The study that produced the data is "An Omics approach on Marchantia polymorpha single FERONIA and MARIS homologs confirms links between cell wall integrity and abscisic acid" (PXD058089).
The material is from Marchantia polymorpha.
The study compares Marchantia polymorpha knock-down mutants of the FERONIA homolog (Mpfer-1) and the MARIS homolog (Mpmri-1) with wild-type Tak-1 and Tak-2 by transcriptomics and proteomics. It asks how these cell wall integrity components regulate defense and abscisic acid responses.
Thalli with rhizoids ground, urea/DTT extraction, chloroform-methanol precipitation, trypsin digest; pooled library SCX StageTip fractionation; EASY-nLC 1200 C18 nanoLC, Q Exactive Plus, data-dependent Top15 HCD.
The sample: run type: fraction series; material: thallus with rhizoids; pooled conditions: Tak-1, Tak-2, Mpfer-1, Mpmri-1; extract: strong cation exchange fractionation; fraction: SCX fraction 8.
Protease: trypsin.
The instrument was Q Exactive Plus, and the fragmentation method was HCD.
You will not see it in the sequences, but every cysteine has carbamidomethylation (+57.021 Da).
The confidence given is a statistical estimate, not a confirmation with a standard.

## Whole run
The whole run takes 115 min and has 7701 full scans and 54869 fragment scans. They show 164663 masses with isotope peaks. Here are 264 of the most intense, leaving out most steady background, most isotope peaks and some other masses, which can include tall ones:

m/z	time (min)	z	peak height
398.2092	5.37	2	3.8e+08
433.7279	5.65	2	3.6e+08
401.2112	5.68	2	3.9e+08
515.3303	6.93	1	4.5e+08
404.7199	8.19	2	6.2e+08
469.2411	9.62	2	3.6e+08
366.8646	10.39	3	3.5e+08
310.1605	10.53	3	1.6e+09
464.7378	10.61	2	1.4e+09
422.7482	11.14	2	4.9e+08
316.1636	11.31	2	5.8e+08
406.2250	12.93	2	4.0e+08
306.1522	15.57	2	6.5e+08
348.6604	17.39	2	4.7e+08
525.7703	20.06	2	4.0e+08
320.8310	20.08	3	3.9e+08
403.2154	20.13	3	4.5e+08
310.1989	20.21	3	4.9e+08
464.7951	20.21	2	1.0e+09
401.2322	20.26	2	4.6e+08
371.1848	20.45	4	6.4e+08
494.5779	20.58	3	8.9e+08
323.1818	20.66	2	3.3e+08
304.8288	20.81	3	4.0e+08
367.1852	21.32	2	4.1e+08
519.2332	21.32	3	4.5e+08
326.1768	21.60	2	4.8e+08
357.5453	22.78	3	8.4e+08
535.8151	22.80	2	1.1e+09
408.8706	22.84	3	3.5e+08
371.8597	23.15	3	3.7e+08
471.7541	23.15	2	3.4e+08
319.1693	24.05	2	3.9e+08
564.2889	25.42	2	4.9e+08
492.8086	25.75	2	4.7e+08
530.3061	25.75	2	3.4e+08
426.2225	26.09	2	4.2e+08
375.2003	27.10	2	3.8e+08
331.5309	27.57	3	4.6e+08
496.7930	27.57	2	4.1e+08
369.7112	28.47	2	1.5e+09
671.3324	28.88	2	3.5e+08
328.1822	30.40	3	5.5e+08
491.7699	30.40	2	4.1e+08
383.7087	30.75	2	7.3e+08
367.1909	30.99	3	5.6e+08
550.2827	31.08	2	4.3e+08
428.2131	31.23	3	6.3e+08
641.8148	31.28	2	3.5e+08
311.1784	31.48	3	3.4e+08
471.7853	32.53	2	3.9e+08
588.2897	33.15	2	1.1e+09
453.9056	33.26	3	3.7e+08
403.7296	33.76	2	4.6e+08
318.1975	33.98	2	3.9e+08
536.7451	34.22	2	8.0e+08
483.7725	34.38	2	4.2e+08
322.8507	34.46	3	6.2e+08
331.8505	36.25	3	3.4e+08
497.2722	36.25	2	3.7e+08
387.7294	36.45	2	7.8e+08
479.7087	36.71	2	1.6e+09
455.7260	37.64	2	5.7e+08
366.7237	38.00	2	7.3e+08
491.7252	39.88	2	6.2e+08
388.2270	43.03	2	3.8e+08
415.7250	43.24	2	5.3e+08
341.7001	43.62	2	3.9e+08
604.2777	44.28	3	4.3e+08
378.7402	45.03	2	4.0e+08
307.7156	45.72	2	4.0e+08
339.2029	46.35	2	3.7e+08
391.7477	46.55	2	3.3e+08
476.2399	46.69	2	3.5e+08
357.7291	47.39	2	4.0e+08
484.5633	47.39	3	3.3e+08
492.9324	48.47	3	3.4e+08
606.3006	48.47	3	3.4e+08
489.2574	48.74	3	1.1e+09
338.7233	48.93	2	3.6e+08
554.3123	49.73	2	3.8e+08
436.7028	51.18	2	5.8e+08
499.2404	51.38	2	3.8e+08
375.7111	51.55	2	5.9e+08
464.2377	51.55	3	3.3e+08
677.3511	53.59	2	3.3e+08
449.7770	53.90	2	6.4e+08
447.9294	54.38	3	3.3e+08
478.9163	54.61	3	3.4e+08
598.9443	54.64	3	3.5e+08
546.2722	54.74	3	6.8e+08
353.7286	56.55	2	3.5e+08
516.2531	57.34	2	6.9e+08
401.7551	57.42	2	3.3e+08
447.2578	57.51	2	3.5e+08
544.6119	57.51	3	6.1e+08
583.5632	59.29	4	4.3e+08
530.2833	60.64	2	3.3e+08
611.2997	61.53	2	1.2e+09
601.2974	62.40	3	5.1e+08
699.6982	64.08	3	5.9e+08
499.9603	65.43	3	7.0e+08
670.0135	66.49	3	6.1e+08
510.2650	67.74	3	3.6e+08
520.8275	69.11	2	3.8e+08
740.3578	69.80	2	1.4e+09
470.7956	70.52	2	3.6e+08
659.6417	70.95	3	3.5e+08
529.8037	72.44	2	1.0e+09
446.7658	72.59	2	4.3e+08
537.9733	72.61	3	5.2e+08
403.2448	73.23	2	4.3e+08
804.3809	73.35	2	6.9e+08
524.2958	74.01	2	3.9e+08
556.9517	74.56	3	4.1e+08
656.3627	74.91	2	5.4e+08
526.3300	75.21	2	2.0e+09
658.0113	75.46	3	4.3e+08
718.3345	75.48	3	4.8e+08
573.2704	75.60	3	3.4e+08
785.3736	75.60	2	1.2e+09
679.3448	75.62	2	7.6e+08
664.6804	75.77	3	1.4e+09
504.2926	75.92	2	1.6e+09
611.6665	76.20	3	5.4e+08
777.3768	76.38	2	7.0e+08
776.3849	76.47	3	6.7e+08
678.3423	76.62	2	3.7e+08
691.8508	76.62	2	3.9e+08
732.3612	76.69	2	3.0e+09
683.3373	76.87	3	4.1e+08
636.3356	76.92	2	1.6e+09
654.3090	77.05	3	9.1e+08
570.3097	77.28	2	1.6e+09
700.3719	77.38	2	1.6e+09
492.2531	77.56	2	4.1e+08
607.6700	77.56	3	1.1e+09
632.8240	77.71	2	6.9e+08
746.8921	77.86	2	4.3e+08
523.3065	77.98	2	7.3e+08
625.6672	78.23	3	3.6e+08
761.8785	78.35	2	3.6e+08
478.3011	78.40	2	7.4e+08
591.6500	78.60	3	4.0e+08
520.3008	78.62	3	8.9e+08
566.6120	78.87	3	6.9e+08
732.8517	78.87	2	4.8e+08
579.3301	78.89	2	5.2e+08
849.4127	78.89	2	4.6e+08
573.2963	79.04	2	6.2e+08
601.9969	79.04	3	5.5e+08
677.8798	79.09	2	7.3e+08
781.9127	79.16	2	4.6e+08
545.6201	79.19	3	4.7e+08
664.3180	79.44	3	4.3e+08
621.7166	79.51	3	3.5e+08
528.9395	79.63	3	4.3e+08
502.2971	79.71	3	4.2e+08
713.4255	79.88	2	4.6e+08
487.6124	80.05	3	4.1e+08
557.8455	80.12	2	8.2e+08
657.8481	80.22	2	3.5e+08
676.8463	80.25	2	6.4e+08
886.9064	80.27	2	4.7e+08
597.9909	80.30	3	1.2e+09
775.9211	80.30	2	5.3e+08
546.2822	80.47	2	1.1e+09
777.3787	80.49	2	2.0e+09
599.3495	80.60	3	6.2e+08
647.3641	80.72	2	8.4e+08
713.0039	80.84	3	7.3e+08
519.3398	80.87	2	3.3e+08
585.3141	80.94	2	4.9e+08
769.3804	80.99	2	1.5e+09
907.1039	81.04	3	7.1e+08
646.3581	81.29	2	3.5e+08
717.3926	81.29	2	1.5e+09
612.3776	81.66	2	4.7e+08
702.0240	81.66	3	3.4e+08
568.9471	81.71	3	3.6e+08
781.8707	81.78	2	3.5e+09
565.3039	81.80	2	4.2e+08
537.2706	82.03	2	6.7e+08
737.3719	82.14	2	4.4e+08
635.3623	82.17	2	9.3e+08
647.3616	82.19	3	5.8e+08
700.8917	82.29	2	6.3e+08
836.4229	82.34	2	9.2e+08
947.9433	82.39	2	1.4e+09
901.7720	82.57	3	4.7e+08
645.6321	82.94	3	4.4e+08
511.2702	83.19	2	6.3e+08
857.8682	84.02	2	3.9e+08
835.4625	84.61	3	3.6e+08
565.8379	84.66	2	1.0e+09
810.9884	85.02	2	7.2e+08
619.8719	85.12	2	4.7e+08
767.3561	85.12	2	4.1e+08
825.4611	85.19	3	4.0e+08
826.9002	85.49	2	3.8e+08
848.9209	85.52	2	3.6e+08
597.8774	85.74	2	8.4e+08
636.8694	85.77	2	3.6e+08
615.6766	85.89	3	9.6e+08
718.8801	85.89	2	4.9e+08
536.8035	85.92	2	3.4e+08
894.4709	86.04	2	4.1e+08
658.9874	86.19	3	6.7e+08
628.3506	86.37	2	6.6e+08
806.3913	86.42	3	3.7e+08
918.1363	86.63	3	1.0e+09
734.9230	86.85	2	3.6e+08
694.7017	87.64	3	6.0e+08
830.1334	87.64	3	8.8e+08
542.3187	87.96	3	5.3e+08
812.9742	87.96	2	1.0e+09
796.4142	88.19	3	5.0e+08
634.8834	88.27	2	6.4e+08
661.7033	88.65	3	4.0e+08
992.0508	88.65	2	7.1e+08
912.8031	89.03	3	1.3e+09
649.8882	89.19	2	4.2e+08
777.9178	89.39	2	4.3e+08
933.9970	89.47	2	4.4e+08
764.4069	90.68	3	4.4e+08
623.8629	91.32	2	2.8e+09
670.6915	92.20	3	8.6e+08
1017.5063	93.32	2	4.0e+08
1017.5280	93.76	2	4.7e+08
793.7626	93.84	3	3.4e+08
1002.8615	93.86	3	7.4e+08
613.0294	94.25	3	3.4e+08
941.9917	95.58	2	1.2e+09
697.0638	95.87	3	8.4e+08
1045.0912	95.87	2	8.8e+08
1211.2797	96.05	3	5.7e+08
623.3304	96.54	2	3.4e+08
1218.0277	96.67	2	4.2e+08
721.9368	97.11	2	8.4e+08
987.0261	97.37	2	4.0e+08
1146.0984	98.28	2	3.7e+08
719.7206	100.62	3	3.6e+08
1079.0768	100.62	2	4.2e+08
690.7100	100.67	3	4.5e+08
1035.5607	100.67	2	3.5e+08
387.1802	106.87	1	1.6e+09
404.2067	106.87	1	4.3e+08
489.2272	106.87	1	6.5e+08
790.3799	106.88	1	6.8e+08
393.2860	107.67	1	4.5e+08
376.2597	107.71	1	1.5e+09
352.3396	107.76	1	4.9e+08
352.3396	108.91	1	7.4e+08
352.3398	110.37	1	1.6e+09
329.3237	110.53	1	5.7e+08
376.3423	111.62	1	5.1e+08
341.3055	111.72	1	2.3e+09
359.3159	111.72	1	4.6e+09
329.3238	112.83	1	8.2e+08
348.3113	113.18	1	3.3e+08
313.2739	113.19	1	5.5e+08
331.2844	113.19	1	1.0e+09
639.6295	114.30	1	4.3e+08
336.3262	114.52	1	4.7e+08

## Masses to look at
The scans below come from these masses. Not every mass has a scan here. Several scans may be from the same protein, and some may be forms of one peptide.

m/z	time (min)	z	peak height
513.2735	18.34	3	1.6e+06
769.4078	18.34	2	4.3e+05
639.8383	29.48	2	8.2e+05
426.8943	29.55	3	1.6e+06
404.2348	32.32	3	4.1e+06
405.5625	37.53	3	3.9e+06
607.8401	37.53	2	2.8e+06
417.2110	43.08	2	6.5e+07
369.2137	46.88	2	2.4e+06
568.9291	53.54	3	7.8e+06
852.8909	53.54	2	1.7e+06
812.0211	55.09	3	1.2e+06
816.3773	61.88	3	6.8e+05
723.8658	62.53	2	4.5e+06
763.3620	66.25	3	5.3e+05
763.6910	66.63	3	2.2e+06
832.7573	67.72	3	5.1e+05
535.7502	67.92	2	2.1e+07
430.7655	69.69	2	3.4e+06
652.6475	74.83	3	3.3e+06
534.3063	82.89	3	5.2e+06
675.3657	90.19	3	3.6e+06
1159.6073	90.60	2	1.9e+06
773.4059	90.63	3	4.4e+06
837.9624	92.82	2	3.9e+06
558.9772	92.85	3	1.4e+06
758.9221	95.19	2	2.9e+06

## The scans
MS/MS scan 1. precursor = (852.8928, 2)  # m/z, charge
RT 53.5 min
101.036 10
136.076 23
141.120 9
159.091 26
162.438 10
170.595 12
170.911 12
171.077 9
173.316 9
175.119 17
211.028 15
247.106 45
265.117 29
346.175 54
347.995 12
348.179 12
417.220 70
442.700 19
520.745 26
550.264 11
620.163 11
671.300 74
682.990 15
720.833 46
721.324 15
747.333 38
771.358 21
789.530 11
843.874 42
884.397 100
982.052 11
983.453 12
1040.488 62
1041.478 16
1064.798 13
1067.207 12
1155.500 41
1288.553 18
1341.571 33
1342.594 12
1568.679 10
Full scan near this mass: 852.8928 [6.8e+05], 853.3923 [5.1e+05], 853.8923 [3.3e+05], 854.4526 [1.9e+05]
Identified fragments: Y immonium (136.076); W immonium (159.091); y1 (175.119); b2-H2O (247.106); b2 (265.117); b3-H2O (346.175); y4 (417.220); y8++ (442.700); y10++ (520.745); b4 (550.264); y12++ (671.300); y13++ (720.833); y7 (747.333); y14++ (771.358); p-H2O++ (843.874); y8 (884.397); y9 (983.453); y10 (1040.488); y11 (1155.500); b11 (1288.553); y12 (1341.571)
Potential peptides:
* YTVWDGVHNTDAGNR: 99%

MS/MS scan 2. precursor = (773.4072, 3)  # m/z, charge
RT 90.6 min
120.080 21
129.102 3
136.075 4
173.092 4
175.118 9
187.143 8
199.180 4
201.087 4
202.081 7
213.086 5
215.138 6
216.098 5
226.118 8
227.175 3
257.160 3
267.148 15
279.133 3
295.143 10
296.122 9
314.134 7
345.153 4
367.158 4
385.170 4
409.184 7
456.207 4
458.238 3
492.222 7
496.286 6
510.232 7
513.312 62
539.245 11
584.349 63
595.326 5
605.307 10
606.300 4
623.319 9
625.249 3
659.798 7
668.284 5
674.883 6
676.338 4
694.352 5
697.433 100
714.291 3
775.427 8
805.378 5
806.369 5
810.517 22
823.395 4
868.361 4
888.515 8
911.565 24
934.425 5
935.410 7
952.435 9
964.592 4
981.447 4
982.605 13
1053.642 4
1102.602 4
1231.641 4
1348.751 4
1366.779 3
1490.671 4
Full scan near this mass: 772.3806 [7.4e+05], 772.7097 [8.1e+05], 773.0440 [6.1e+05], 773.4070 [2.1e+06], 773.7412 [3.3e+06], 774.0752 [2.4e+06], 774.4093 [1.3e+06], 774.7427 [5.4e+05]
Identified fragments: F immonium (120.080); internal-TA (173.092); y1 (175.118); internal-TL-CO (187.143); internal-IL-CO (199.180); internal-AE (201.087); internal-PD (213.086); internal-TL (215.138); internal-NT (216.098); internal-PQ (226.118); internal-IL (227.175); y4++ (257.160); a2 (267.148); b2 (295.143); internal-PDT-H2O (296.122); internal-PDT (314.134); internal-PDTA (385.170); b3 (409.184); internal-PDTAA (456.207); b4-H2O (492.222); y4-NH3 (496.286); b4 (510.232); y4 (513.312); y5 (584.349); a5 (595.326); b5-H2O (605.307); b5 (623.319); y13-H2O++ (674.883); b6-H2O (676.338); b6 (694.352); y6 (697.433); b7-H2O (805.378); b7-NH3 (806.369); y7 (810.517); b7 (823.395); y8 (911.565); b8-H2O (934.425); b8-NH3 (935.410); b8 (952.435); y9-H2O (964.592); y9 (982.605); y10 (1053.642); y13-H2O (1348.751); b14-H2O (1490.671)
Potential peptides:
* FFNTLAEEPDTAATILAPQIR: 99%

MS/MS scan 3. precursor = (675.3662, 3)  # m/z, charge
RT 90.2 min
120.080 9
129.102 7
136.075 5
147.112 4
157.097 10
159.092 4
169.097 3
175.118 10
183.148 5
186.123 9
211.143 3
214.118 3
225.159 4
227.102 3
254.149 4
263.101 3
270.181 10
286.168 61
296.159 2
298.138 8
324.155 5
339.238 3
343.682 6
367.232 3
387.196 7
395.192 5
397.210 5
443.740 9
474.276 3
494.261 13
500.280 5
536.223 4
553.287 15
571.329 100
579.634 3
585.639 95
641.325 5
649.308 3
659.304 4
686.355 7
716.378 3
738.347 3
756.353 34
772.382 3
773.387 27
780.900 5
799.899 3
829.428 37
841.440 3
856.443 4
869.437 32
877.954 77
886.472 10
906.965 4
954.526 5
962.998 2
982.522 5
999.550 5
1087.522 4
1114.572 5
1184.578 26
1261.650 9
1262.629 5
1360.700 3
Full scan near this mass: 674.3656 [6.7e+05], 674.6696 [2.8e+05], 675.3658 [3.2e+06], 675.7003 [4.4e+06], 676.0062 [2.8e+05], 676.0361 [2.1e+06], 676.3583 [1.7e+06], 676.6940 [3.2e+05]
Identified fragments: F immonium (120.080); a2 (129.102); b2 (157.097); y1 (175.118); internal-LP-CO (183.148); internal-LP (211.143); internal-PE (227.102); internal-FD (263.101); b3 (270.181); y5++ (286.168); internal-PEA (298.138); internal-PPE (324.155); a4 (339.238); y6++ (343.682); b4 (367.232); y7++ (387.196); internal-PPEA (395.192); y8++ (443.740); y4 (474.276); internal-PPEAV (494.261); y9++ (500.280); y5 (571.329); y16+++ (585.639); internal-PPEAVF (641.325); internal-PEAVFD (659.304); y6 (686.355); y13++ (716.378); y7-NH3 (756.353); y14-NH3++ (772.382); y7 (773.387); y14++ (780.900); y15++ (829.428); y8-NH3 (869.437); y16++ (877.954); y8 (886.472); y18++ (962.998); y9-NH3 (982.522); y9 (999.550); y10 (1114.572); y11 (1261.650); y12 (1360.700)
Potential peptides:
* VGLPPEAVFDILSDPGNKR: 99%

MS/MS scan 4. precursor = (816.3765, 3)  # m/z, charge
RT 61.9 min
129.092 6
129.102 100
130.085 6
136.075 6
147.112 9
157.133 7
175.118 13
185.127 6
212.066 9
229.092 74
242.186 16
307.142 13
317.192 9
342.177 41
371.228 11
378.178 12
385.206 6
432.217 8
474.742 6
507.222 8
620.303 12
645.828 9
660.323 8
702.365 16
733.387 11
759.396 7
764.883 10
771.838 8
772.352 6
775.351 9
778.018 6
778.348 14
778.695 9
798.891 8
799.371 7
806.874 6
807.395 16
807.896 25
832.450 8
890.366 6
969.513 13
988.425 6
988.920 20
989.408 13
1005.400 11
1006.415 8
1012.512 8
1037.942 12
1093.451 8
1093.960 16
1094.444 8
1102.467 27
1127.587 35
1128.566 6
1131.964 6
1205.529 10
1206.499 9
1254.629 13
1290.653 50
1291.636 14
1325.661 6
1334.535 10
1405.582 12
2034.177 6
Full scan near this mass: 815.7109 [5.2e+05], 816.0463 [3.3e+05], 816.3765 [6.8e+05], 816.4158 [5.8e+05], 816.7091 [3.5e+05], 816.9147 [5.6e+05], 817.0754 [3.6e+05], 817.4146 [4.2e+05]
Identified fragments: y1 (175.118); b2 (242.186); y3 (317.192); b3 (371.228); y4 (432.217); y6 (660.323); y14++ (771.838); y7 (775.351); y21+++ (778.018); y21+++ M+1 (778.348); y8 (890.366); y18++ (988.425); y18++ M+1 (988.920); y9 (1005.400); y19++ (1037.942); y20-H2O++ (1093.451); y20-NH3++ (1093.960); y20++ (1102.467); y11 (1205.529); y13 (1405.582)
Potential peptides:
* IKEVTMNSHAESLDDDLDDAAR selected as M+2: 98%

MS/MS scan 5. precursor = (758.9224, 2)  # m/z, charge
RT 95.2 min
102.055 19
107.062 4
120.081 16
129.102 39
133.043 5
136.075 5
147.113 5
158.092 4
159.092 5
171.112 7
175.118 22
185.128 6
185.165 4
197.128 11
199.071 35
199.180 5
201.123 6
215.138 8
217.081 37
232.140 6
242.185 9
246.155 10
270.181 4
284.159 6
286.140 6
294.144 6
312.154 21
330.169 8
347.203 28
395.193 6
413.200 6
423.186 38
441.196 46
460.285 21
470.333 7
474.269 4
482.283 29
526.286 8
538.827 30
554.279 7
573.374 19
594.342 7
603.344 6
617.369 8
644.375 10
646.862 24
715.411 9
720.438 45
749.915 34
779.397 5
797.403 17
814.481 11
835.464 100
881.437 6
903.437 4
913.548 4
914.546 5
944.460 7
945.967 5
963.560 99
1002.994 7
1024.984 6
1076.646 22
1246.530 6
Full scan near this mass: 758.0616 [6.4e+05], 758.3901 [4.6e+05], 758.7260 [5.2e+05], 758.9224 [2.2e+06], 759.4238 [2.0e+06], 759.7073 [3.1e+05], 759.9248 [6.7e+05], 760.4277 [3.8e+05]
Identified fragments: E immonium (102.055); F immonium (120.081); y1-NH3 (158.092); y1 (175.118); a2 (197.128); internal-SE-H2O (199.071); internal-IS (201.123); internal-LT (215.138); internal-SE (217.081); internal-IK (242.185); y2 (246.155); a3 (284.159); b3-H2O (294.144); b3 (312.154); y3 (347.203); a4 (413.200); b4-H2O (423.186); b4 (441.196); y4 (460.285); y8++ (482.283); a5 (526.286); y9++ (538.827); b5 (554.279); y5 (573.374); y10-H2O++ (594.342); y10++ (603.344); y11++ (646.862); y6 (720.438); p-H2O++ (749.915); b7-H2O (779.397); b7 (797.403); y7 (835.464); b8 (944.460); y8 (963.560); y9 (1076.646)
Potential peptides:
* [Gln->pyro-Glu]-QISEIKDFLLTAR: 99%

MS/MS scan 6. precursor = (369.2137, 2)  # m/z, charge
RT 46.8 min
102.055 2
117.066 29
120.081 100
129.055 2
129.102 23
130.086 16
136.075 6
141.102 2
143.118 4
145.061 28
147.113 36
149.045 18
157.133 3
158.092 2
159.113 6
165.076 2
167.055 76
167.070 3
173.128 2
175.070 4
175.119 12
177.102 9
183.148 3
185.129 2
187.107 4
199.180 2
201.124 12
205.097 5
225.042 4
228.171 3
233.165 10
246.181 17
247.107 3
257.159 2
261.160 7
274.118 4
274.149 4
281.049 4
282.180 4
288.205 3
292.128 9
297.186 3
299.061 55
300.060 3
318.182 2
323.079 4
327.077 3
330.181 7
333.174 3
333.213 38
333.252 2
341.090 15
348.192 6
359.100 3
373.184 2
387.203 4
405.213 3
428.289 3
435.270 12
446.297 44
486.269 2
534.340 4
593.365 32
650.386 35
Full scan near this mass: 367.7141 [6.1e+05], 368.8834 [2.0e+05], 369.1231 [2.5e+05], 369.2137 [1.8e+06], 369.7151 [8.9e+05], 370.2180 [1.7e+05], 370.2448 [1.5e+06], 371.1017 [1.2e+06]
Identified fragments: a2 (117.066); F immonium (120.081); y1-H2O (129.102); y1-NH3 (130.086); b2 (145.061); y1 (147.113); internal-SV-CO (159.113); internal-LS-CO (173.128); internal-GF-CO (177.102); internal-SV (187.107); internal-LS (201.124); internal-GF (205.097); y2-H2O (228.171); internal-FL-CO (233.165); y2 (246.181); internal-FL (261.160); b3-H2O (274.118); b3 (292.128); y5++ (297.186); internal-GFL (318.182); internal-FLS-H2O (330.181); y3 (333.213); internal-FLS (348.192); b4-H2O (387.203); b4 (405.213); y4-H2O (428.289); y4 (446.297); y5 (593.365); y6 (650.386)
Potential peptides:
* SGFLSVK: 99%

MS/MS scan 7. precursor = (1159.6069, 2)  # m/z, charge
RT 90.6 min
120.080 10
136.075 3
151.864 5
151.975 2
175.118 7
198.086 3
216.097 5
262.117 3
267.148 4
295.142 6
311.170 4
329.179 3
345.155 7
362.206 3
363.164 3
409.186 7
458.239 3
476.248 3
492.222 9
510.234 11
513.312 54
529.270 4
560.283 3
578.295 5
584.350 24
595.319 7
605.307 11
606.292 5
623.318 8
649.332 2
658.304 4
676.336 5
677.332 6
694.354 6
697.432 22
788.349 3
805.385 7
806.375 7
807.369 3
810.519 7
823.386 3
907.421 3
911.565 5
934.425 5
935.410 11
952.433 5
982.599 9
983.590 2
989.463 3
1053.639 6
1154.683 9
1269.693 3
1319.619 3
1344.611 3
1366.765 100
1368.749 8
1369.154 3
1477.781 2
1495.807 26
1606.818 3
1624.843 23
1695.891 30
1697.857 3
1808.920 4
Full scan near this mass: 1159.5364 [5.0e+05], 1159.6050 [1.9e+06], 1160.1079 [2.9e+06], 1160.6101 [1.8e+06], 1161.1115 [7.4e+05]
The same neutral mass as scan 2, at another charge and at about the same time. The peaks in common include that scan's y1, y4, y5, y6, y7, y8, y9 and y10.
Identified fragments: F immonium (120.080); y1 (175.118); internal-NT-H2O (198.086); internal-NT (216.097); internal-FN (262.117); a2 (267.148); b2 (295.142); internal-NTL-H2O (311.170); internal-NTL (329.179); internal-FNT-H2O (345.155); internal-FNT (363.164); b3 (409.186); internal-FNTL (476.248); b4-H2O (492.222); b4 (510.234); y4 (513.312); y5 (584.350); a5 (595.319); b5-H2O (605.307); b5-NH3 (606.292); b5 (623.318); b6-H2O (676.336); b6-NH3 (677.332); b6 (694.354); y6 (697.432); b7-H2O (805.385); b7-NH3 (806.375); y7 (810.519); y8 (911.565); b8-H2O (934.425); b8-NH3 (935.410); b8 (952.433); y9 (982.599); y10 (1053.639); y11 (1154.683); y13 (1366.765); y14-H2O (1477.781); y14 (1495.807); y15 (1624.843); y16 (1695.891)
Potential peptides:
* FFNTLAEEPDTAATILAPQIR: 99%

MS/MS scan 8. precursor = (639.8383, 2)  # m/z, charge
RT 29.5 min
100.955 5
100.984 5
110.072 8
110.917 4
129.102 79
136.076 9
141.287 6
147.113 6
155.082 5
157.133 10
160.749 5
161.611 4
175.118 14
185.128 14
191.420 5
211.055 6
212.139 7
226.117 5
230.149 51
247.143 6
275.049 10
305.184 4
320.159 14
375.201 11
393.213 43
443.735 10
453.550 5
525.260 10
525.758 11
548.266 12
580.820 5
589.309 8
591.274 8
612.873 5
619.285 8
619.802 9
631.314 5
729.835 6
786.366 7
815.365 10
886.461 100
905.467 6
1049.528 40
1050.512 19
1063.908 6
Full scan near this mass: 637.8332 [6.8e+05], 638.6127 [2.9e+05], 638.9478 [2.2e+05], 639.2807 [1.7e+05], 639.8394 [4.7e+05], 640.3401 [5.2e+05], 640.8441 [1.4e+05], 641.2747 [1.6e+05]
Identified fragments: y1-H2O (129.102); Y immonium (136.076); y1 (147.113); b2-H2O (212.139); internal-PQ (226.117); b2 (230.149); y3 (305.184); b3-H2O (375.201); b3 (393.213); y8++ (443.735); y9++ (525.260); y9++ M+1 (525.758); y5 (548.266); y10++ (589.309); p-NH3++ (631.314); y8 (886.461); y9 (1049.528)
Potential peptides:
* TKYPQINEASK: 99%

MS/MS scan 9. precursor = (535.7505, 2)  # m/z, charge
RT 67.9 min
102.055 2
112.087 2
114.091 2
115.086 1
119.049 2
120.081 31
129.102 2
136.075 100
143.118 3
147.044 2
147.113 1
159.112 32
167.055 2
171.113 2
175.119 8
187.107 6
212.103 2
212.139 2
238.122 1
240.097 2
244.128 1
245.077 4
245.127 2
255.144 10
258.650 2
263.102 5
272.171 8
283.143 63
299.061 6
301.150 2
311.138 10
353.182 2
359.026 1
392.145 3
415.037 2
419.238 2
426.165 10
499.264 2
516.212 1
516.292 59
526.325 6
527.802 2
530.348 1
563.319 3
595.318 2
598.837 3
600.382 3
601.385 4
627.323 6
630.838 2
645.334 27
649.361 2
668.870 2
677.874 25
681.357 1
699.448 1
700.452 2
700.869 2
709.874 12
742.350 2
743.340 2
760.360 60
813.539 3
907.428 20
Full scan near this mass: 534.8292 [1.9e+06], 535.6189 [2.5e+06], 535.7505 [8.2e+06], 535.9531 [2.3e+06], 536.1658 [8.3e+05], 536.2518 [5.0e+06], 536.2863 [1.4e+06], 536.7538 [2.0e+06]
Identified fragments: E immonium (102.055); R-NH3 immonium (112.087); F immonium (120.081); Y immonium (136.075); y1 (175.119); internal-DE (245.077); internal-PF (245.127); y2-NH3 (255.144); y4++ (258.650); internal-FD (263.102); y2 (272.171); a2 (283.143); b2 (311.138); internal-FDE (392.145); y3 (419.238); b3 (426.165); y4-NH3 (499.264); y4 (516.292); y5-H2O (627.323); y5 (645.334); y6-H2O (742.350); y6-NH3 (743.340); y6 (760.360); y7 (907.428)
Potential peptides:
* YFDEPFPR: 99%

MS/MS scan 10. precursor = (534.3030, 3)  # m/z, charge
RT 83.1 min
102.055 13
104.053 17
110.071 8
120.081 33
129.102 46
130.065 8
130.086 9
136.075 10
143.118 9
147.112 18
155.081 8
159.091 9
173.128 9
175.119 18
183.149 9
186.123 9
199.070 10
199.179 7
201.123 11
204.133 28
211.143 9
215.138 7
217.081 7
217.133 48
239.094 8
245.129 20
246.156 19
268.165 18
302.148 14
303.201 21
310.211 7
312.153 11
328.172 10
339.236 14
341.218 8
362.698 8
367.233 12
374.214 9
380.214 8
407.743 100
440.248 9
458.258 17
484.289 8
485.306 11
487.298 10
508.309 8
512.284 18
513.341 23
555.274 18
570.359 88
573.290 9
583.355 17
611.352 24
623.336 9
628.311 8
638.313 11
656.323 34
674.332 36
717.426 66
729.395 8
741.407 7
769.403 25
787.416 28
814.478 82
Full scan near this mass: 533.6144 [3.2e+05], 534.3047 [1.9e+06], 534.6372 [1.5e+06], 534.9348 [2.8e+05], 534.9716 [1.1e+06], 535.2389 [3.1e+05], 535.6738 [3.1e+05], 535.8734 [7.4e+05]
Identified fragments: a1 (102.055); F immonium (120.081); y1-H2O (129.102); y1-NH3 (130.086); y1 (147.112); internal-GP (155.081); internal-SL-CO (173.128); internal-LP-CO (183.149); y2-H2O (186.123); b2-H2O (199.070); internal-SL (201.123); y2 (204.133); internal-LP (211.143); internal-TL (215.138); b2 (217.081); internal-PF-CO (217.133); internal-PF (245.129); internal-GPL (268.165); internal-PFG (302.148); y3 (303.201); internal-PLV (310.211); b3-H2O (312.153); internal-GPLV (367.233); y8++ (407.743); b4-H2O (440.248); b4 (458.258); internal-PFGPL (512.284); y5 (513.341); b5-H2O (555.274); y6 (570.359); b5 (573.290); internal-PFGPLV (611.352); b6-H2O (656.323); b6 (674.332); y7 (717.426); b7-H2O (769.403); b7 (787.416); y8 (814.478)
Potential peptides:
* ESLKDTLPFGPLVGK: 99%

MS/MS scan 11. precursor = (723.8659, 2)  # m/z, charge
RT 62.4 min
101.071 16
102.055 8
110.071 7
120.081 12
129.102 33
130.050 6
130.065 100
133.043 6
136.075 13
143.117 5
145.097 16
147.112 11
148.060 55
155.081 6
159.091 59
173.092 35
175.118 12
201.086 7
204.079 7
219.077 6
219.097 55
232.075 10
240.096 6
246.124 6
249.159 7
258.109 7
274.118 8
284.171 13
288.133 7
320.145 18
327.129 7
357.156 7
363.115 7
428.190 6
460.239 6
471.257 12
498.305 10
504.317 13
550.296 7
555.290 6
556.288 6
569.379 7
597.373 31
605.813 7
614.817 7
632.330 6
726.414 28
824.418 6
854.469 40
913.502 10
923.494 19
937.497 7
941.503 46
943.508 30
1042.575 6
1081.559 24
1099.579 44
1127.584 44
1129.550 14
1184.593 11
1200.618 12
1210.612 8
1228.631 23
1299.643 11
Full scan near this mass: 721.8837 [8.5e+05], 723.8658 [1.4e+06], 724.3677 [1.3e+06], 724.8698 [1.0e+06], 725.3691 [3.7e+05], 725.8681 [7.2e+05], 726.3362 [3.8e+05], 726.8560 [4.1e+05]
Identified fragments: Q immonium (101.071); E immonium (102.055); y1-H2O (130.050); internal-TA-CO (145.097); y1 (148.060); internal-TA-H2O (155.081); W immonium (159.091); internal-TA (173.092); y2-H2O (201.086); y2 (219.097); internal-EQ-H2O (240.096); internal-SW-CO (246.124); internal-EQ (258.109); internal-SW (274.118); internal-WT (288.133); y3 (320.145); b8++ (471.257); b4 (498.305); b9-H2O++ (555.290); a5 (569.379); b5 (597.373); b10-H2O++ (605.813); b10++ (614.817); b6 (726.414); b7 (854.469); b8-H2O (923.494); b8 (941.503); b9 (1127.584); b10-H2O (1210.612); b10 (1228.631)
Potential peptides:
* VREIVEQSWTAE: 99%

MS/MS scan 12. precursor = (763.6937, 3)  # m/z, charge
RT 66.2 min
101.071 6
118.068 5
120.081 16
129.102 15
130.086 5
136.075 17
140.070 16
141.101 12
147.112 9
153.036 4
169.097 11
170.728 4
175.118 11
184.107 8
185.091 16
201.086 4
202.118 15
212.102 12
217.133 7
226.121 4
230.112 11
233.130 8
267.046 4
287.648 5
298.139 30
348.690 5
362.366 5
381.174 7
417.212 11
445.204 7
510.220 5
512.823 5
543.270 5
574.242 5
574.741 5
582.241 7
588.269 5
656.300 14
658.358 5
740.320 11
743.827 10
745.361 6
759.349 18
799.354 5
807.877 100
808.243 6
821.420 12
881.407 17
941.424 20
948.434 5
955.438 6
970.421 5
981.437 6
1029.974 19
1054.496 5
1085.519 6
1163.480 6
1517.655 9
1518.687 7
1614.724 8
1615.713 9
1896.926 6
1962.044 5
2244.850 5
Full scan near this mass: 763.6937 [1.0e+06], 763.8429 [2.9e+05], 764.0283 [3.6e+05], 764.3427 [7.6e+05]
Identified fragments: a1 (101.071); F immonium (120.081); y1-H2O (129.102); y1-NH3 (130.086); Y immonium (136.075); internal-PA-CO (141.101); y1 (147.112); internal-PA (169.097); internal-PS (185.091); internal-AE (201.086); a2 (202.118); b2-H2O (212.102); b2 (230.112); internal-PAE (298.139); b4-NH3 (381.174); internal-PAEF (445.204); b5-NH3 (510.220); y9++ (543.270); b6-H2O (656.300); y6 (658.358); y13++ (759.349); y14-NH3++ (799.354); y14++ (807.877); y7 (821.420); y15++ (881.407); y17++ (981.437); y18++ (1029.974); y9 (1085.519); y14 (1614.724)
Potential peptides:
* QTPAEFPPYGDTYYGRPSNK selected as M+1: 90%

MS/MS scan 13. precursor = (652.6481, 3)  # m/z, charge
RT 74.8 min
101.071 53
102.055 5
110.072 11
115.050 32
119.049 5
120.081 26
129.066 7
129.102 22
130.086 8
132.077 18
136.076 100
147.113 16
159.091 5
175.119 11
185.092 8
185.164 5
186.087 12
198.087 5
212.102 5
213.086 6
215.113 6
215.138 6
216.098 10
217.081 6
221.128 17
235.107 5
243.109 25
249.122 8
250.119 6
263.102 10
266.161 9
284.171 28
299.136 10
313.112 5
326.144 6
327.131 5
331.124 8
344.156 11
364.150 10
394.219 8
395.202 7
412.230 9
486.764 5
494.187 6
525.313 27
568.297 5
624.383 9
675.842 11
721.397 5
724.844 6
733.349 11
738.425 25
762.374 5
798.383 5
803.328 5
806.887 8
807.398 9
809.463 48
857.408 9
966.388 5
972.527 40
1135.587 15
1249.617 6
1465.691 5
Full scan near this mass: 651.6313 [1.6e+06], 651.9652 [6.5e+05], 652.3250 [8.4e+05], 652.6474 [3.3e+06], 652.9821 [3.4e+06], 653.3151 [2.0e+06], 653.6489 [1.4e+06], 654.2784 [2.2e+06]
Identified fragments: Q immonium (101.071); H immonium (110.072); b2 (115.050); F immonium (120.081); y1-H2O (129.102); y1-NH3 (130.086); Y immonium (136.076); y1 (147.113); internal-GQ (186.087); internal-TN-H2O (198.087); a3 (215.113); internal-TN (216.098); internal-DT (217.081); internal-TF-CO (221.128); internal-YA (235.107); b3 (243.109); internal-TF (249.122); internal-FD (263.102); y2-H2O (266.161); y2 (284.171); internal-DTN-H2O (313.112); b4-H2O (326.144); b4-NH3 (327.131); internal-DTN (331.124); b4 (344.156); internal-TFD (364.150); y3-H2O (394.219); y3-NH3 (395.202); y3 (412.230); y8++ (486.764); internal-DTNY (494.187); y4 (525.313); y9++ (568.297); y5 (624.383); y11++ (675.842); y6-NH3 (721.397); y12-NH3++ (724.844); y12++ (733.349); y6 (738.425); y13-NH3++ (798.383); b8-H2O (803.328); y13++ (806.887); y7 (809.463); y14++ (857.408); b9-H2O (966.388); y8 (972.527); y9 (1135.587); y10 (1249.617); y12 (1465.691)
Potential peptides:
* GGQTFDTNYYANVLQHK: 99%

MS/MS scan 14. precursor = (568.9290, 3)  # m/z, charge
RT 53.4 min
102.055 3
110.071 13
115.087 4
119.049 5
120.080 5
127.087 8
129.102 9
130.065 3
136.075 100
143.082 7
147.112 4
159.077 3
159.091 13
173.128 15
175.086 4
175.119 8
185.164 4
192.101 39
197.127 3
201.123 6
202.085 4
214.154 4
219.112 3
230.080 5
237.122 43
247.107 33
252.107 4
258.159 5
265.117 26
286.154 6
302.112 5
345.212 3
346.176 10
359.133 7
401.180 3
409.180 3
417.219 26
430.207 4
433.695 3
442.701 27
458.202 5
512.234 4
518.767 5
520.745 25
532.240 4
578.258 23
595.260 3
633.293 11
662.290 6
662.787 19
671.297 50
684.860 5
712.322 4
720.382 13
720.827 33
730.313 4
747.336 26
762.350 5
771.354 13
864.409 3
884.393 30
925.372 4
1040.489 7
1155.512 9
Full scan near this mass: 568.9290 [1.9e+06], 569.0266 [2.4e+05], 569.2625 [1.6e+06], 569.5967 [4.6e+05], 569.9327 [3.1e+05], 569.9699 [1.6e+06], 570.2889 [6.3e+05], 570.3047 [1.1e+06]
Same neutral mass as scan 1, at another charge and at about the same time. Recurring here: that scan's y8, y8++, y10, y10++, y11, y12++, y13++ and y14++.
Identified fragments: H immonium (110.071); Y immonium (136.075); W immonium (159.091); internal-TV-CO (173.128); y1 (175.119); internal-TV (201.123); a2 (237.122); b2-H2O (247.107); internal-HN (252.107); internal-VW-CO (258.159); b2 (265.117); internal-VW (286.154); internal-WD (302.112); b3-H2O (346.176); internal-WDG (359.133); internal-VWD (401.180); internal-DGVH (409.180); y4 (417.219); y8-H2O++ (433.695); y8++ (442.701); internal-VWDG (458.202); y10-NH3++ (512.234); y10++ (520.745); y5 (532.240); y11++ (578.258); y6 (633.293); y12-H2O++ (662.290); y12-NH3++ (662.787); y12++ (671.297); y13-NH3++ (712.322); y13++ (720.827); y7-NH3 (730.313); y7 (747.336); y14-H2O++ (762.350); y14++ (771.354); y8 (884.393); y10 (1040.489); y11 (1155.512)
Potential peptides:
* YTVWDGVHNTDAGNR: 99%

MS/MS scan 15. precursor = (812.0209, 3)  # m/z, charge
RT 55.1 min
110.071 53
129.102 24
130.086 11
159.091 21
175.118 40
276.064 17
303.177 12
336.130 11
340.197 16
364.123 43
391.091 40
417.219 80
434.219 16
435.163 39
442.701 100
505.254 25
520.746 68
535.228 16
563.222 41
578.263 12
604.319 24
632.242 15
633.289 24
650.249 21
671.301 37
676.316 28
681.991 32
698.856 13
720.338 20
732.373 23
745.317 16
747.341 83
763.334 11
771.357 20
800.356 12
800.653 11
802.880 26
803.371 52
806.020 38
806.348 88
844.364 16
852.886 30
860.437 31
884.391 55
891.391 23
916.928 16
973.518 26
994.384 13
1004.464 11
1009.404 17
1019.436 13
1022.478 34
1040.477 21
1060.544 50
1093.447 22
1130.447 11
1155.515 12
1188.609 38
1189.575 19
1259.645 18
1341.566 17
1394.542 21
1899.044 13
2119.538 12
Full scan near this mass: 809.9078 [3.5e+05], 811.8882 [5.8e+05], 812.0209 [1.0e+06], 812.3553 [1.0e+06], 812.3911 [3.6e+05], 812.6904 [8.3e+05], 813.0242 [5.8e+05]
Compared with scan 1, this peptide measures about 729.27 Da heavier. Shared peaks include that scan's y8, y8++, y10, y10++, y11, y12, y12++ and y14++. Moved by the same mass: scan 1's b2 to 994.384 (b8 here).
Identified fragments: H immonium (110.071); W immonium (159.091); y1 (175.118); b2 (276.064); internal-PNK (340.197); b3 (391.091); y4 (417.219); y8++ (442.701); y10++ (520.746); y11++ (578.263); y6 (633.289); y12++ (671.301); y18+++ (681.991); y7 (747.341); y14++ (771.357); p-H2O+++ (806.020); p-NH3+++ (806.348); b14++ (844.364); y15++ (852.886); y8 (884.391); y16++ (916.928); b8 (994.384); b17++ (1009.404); y18++ (1022.478); y10 (1040.477); b9 (1093.447); y11 (1155.515); y12 (1341.566); b11 (1394.542)
Potential peptides:
* CDDPNKYTVWDGVHNTDAGNR: 99%

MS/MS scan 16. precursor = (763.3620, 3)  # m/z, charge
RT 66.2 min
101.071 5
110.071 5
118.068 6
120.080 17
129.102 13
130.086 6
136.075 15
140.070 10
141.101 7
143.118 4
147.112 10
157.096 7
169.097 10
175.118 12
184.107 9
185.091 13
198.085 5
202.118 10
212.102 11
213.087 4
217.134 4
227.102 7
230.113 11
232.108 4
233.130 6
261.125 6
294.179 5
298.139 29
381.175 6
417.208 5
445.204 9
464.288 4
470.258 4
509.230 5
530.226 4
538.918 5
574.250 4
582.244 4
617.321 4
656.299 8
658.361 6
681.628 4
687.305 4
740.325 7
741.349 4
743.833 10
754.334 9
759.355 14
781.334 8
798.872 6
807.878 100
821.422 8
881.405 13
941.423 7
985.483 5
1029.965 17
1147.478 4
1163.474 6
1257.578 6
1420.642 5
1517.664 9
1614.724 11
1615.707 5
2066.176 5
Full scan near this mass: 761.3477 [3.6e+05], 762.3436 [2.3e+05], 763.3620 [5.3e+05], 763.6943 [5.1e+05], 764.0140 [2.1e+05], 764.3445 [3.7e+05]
Identified fragments: a1 (101.071); F immonium (120.080); y1-H2O (129.102); y1-NH3 (130.086); Y immonium (136.075); internal-PA-CO (141.101); y1 (147.112); internal-PS-CO (157.096); internal-PA (169.097); internal-PS (185.091); a2 (202.118); b2-H2O (212.102); b2-NH3 (213.087); b2 (230.113); internal-PAE (298.139); b4-NH3 (381.175); internal-PAEF (445.204); b5-H2O (509.230); b6-H2O (656.299); y6 (658.361); b7-NH3 (754.334); y13++ (759.355); y14-H2O++ (798.872); y14++ (807.878); y7 (821.422); y15++ (881.405); y18++ (1029.965); y11 (1257.578); y12 (1420.642); y14 (1614.724)
Potential peptides:
* QTPAEFPPYGDTYYGRPSNK: 90%

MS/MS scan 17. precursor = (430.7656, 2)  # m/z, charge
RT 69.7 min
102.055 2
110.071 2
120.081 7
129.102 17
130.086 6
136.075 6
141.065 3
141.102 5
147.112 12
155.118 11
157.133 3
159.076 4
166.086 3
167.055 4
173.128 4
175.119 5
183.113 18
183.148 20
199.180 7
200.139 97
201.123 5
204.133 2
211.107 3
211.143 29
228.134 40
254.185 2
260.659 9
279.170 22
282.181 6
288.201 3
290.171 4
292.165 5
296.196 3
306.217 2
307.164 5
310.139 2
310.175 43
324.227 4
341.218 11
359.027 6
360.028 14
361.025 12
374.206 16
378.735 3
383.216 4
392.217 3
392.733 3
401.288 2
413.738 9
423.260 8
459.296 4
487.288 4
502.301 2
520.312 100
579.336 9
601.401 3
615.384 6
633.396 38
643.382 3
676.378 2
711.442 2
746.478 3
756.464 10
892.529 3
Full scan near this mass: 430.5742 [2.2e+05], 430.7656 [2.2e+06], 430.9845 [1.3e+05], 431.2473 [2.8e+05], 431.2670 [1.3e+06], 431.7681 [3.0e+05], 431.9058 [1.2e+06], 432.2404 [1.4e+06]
Identified fragments: y1-H2O (129.102); y1-NH3 (130.086); Y immonium (136.075); y1 (147.112); internal-IP-CO (183.148); a2 (200.139); b2-NH3 (211.107); internal-IP (211.143); b2 (228.134); y4++ (260.659); y2-H2O (292.165); y2 (310.175); internal-LIP (324.227); b3 (341.218); internal-PLY (374.206); y3 (423.260); internal-IPLY (487.288); y4-H2O (502.301); y4 (520.312); y5 (633.396); y6 (746.478)
Potential peptides:
* NLIPLYK: 99%

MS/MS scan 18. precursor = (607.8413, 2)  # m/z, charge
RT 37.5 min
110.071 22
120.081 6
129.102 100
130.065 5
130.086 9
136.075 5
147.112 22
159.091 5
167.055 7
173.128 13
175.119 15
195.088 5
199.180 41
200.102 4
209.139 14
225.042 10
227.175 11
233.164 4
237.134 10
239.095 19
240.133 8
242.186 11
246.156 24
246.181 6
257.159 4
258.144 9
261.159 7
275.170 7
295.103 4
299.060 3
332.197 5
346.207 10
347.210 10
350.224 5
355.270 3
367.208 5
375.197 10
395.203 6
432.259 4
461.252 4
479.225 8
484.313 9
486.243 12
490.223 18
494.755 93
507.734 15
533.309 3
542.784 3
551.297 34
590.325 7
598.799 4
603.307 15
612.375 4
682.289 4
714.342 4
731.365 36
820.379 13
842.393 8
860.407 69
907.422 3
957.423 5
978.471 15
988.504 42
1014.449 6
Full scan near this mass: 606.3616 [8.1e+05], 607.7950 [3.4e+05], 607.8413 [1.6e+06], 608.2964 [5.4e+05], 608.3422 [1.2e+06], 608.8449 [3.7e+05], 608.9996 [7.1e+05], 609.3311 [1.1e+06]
Identified fragments: y1 (175.119); a2 (199.180); b2 (227.175); internal-KE-H2O (240.133); internal-LK (242.186); y2 (246.156); internal-KE (258.144); b3 (355.270); y3 (375.197); b4 (484.313); y8-NH3++ (486.243); y4 (490.223); y8++ (494.755); y9-NH3++ (542.784); y9++ (551.297); y5 (603.307); b5 (612.375); y6-NH3 (714.342); y6 (731.365); y7-H2O (842.393); y7 (860.407); y8 (988.504)
Potential peptides:
* LLKEQLDEAR: 99%

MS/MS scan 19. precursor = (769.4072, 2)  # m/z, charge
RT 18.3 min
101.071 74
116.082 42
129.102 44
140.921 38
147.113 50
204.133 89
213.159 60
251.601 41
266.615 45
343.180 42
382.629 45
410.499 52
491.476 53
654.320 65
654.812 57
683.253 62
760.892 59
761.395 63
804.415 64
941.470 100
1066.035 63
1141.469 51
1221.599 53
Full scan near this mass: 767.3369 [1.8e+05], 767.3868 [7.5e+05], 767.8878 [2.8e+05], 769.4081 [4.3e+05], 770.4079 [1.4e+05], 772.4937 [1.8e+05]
Identified fragments: Q immonium (101.071); y1-H2O (129.102); y1 (147.113); y2 (204.133); b2 (213.159); y12-H2O++ (654.320); y12-NH3++ (654.812); p-NH3++ (760.892); p-NH3++ M+1 (761.395); y8 (804.415); y9 (941.470); b11 (1221.599)
Potential peptides:
* LVQQQHSAQSNLGK: 90%

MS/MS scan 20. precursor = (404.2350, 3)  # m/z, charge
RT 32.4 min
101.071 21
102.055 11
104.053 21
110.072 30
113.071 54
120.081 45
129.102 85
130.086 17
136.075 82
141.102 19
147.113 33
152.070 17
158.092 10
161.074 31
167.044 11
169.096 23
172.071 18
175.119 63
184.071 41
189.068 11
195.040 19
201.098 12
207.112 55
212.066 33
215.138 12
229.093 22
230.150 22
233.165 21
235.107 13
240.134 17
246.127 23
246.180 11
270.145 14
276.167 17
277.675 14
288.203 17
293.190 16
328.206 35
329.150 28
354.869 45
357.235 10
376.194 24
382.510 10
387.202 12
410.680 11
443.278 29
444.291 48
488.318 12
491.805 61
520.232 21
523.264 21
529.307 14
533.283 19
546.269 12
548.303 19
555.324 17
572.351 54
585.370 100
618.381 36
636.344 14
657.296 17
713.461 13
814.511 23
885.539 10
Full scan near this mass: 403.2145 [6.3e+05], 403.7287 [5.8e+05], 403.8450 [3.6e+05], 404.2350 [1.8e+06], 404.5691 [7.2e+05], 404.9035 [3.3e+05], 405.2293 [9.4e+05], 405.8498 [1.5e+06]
Identified fragments: y1-NH3 (158.092); y1 (175.119); a2 (201.098); b2-NH3 (212.066); b2 (229.093); internal-PAT (270.145); y2 (288.203); y5++ (293.190); y9+++ (328.206); y6++ (357.235); y8++ (443.278); y4 (488.318); y9++ (491.805); y5 (585.370); y6 (713.461); y7 (814.511); y8 (885.539)
Potential peptides:
* NNPATKPSLLR: 99%

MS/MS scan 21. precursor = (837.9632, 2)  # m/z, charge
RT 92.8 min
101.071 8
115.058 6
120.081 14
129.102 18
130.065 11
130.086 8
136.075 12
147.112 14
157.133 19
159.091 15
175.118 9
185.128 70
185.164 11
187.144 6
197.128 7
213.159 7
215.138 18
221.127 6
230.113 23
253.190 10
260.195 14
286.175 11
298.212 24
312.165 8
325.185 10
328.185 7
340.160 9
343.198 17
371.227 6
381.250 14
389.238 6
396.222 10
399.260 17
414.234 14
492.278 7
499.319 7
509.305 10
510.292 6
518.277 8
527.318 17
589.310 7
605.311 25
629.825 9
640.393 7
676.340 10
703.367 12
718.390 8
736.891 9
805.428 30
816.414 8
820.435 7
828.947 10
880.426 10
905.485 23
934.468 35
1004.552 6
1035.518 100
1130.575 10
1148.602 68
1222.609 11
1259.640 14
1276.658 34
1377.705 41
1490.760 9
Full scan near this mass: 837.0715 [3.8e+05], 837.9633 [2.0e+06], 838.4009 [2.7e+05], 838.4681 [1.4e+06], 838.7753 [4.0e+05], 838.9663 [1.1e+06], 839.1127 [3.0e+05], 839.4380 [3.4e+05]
Identified fragments: Q immonium (101.071); y1-H2O (129.102); y1-NH3 (130.086); y1 (147.112); a2 (157.133); b2 (185.128); internal-LT-CO (187.144); internal-LT-H2O (197.128); internal-LT (215.138); internal-TQ (230.113); y2 (260.195); internal-ALT (286.175); b3 (298.212); internal-LTQ-H2O (325.185); internal-LTQ (343.198); y3-H2O (371.227); b4-H2O (381.250); y3 (389.238); b4 (399.260); internal-ALTQ (414.234); a5 (499.319); b5-H2O (509.305); b5-NH3 (510.292); y4 (518.277); b5 (527.318); y5 (605.311); y11-H2O++ (629.825); b6 (640.393); y6 (718.390); y13-H2O++ (736.891); y7 (805.428); p-H2O++ (828.947); y8 (934.468); y9 (1035.518); y10 (1148.602); y11-NH3 (1259.640); y11 (1276.658); y12 (1377.705)
Potential peptides:
* IALTQLTESLSEELK: 99%

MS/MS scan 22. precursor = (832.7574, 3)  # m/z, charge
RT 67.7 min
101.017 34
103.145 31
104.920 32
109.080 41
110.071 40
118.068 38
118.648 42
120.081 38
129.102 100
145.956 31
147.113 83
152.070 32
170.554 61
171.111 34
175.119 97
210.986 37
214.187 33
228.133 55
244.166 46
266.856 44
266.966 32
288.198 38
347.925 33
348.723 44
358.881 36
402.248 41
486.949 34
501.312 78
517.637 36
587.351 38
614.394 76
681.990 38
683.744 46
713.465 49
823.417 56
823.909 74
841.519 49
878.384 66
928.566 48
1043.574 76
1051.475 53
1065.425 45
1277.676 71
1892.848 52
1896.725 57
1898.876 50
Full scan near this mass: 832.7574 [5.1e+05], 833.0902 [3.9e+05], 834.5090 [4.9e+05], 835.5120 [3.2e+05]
Identified fragments: H immonium (110.071); F immonium (120.081); y1 (175.119); b3 (228.133); y6-NH3++ (348.723); y3 (402.248); y4 (501.312); y5 (614.394); y6 (713.465); y7 (841.519); y8 (928.566); y9 (1043.574); b11 (1051.475); y11 (1277.676)
Potential peptides:
* GAVASNAQHTNPASFDSQVIVVQR: 90%

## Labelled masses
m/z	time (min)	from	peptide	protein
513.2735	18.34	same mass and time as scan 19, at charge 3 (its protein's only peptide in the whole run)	LVQQQHSAQSNLGK	PCI domain-containing protein (A0A176VHL2) (rests on one peptide)
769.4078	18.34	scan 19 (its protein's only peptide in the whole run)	LVQQQHSAQSNLGK	PCI domain-containing protein (A0A176VHL2) (rests on one peptide)
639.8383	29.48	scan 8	TKYPQINEASK	DUF220 domain-containing protein (A0A176VJI2)
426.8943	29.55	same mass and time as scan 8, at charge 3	TKYPQINEASK	DUF220 domain-containing protein (A0A176VJI2)
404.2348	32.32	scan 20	NNPATKPSLLR	GDSL esterase/lipase (A0AAF6BVA9)
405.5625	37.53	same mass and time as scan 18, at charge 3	LLKEQLDEAR	GDSL esterase/lipase (A0AAF6BVA9)
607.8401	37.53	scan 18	LLKEQLDEAR	GDSL esterase/lipase (A0AAF6BVA9)
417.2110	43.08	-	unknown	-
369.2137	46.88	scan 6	SGFLSVK	RNA cytidine acetyltransferase (A0A176VZV0)
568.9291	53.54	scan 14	YTVWDGVHNTDAGNR	GDSL esterase/lipase (A0AAF6BVA9)
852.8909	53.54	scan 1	YTVWDGVHNTDAGNR	GDSL esterase/lipase (A0AAF6BVA9)
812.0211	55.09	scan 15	CDDPNKYTVWDGVHNTDAGNR	GDSL esterase/lipase (A0AAF6BVA9)
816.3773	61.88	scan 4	IKEVTMNSHAESLDDDLDDAAR selected as M+2	RNA cytidine acetyltransferase (A0A176VZV0)
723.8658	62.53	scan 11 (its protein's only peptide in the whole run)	VREIVEQSWTAE	E2 ubiquitin-conjugating enzyme (A0A2R6X8I9) (rests on one peptide)
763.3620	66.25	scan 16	QTPAEFPPYGDTYYGRPSNK	GDSL esterase/lipase (A0AAF6BVA9)
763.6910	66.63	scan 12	QTPAEFPPYGDTYYGRPSNK selected as M+1	GDSL esterase/lipase (A0AAF6BVA9)
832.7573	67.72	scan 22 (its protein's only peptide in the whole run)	GAVASNAQHTNPASFDSQVIVVQR	Atg6 BARA domain-containing protein (A0A176WAP5) (rests on one peptide)
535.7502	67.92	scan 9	YFDEPFPR	GDSL esterase/lipase (A0AAF6BVA9)
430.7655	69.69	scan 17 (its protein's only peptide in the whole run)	NLIPLYK	Elongator complex protein 1 (A0A176VFX7) (rests on one peptide)
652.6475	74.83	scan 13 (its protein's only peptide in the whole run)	GGQTFDTNYYANVLQHK	Peroxidase (A0AAF6BI30) (rests on one peptide)
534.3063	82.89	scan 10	ESLKDTLPFGPLVGK	RNA cytidine acetyltransferase (A0A176VZV0)
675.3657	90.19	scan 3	VGLPPEAVFDILSDPGNKR	DUF220 domain-containing protein (A0A176VJI2)
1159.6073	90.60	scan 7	FFNTLAEEPDTAATILAPQIR	Uncharacterized protein (A0A176VDD6)
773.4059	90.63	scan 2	FFNTLAEEPDTAATILAPQIR	Uncharacterized protein (A0A176VDD6)
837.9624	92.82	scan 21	IALTQLTESLSEELK	Uncharacterized protein (A0A176VDD6)
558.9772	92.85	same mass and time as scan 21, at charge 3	IALTQLTESLSEELK	Uncharacterized protein (A0A176VDD6)
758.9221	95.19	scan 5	[Gln->pyro-Glu]-QISEIKDFLLTAR	60S ribosomal protein L38 (A0AAF6BZK6)

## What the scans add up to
- Scans 1, 9, 12, 14, 15, 16, 18 and 20: 6 peptides of GDSL esterase/lipase (Mp_7g02160, A0AAF6BVA9). These scans cover residues 48-67, 141-151, 256-265, 332-352 and 363-370 of its 381 residues.
- Scans 2, 7 and 21: 2 peptides of Uncharacterized protein (AXG93_3022s1080, A0A176VDD6). These scans cover residues 233-247 and 280-300 of its 358 residues.
- Scans 3 and 8: 2 peptides of DUF220 domain-containing protein (AXG93_3661s1430, A0A176VJI2). These scans cover residues 48-58 and 145-163 of its 358 residues.
- Scans 4, 6 and 10: 3 peptides of RNA cytidine acetyltransferase (AXG93_4324s1040, A0A176VZV0). These scans cover residues 263-277, 904-925 and 970-976 of its 1014 residues.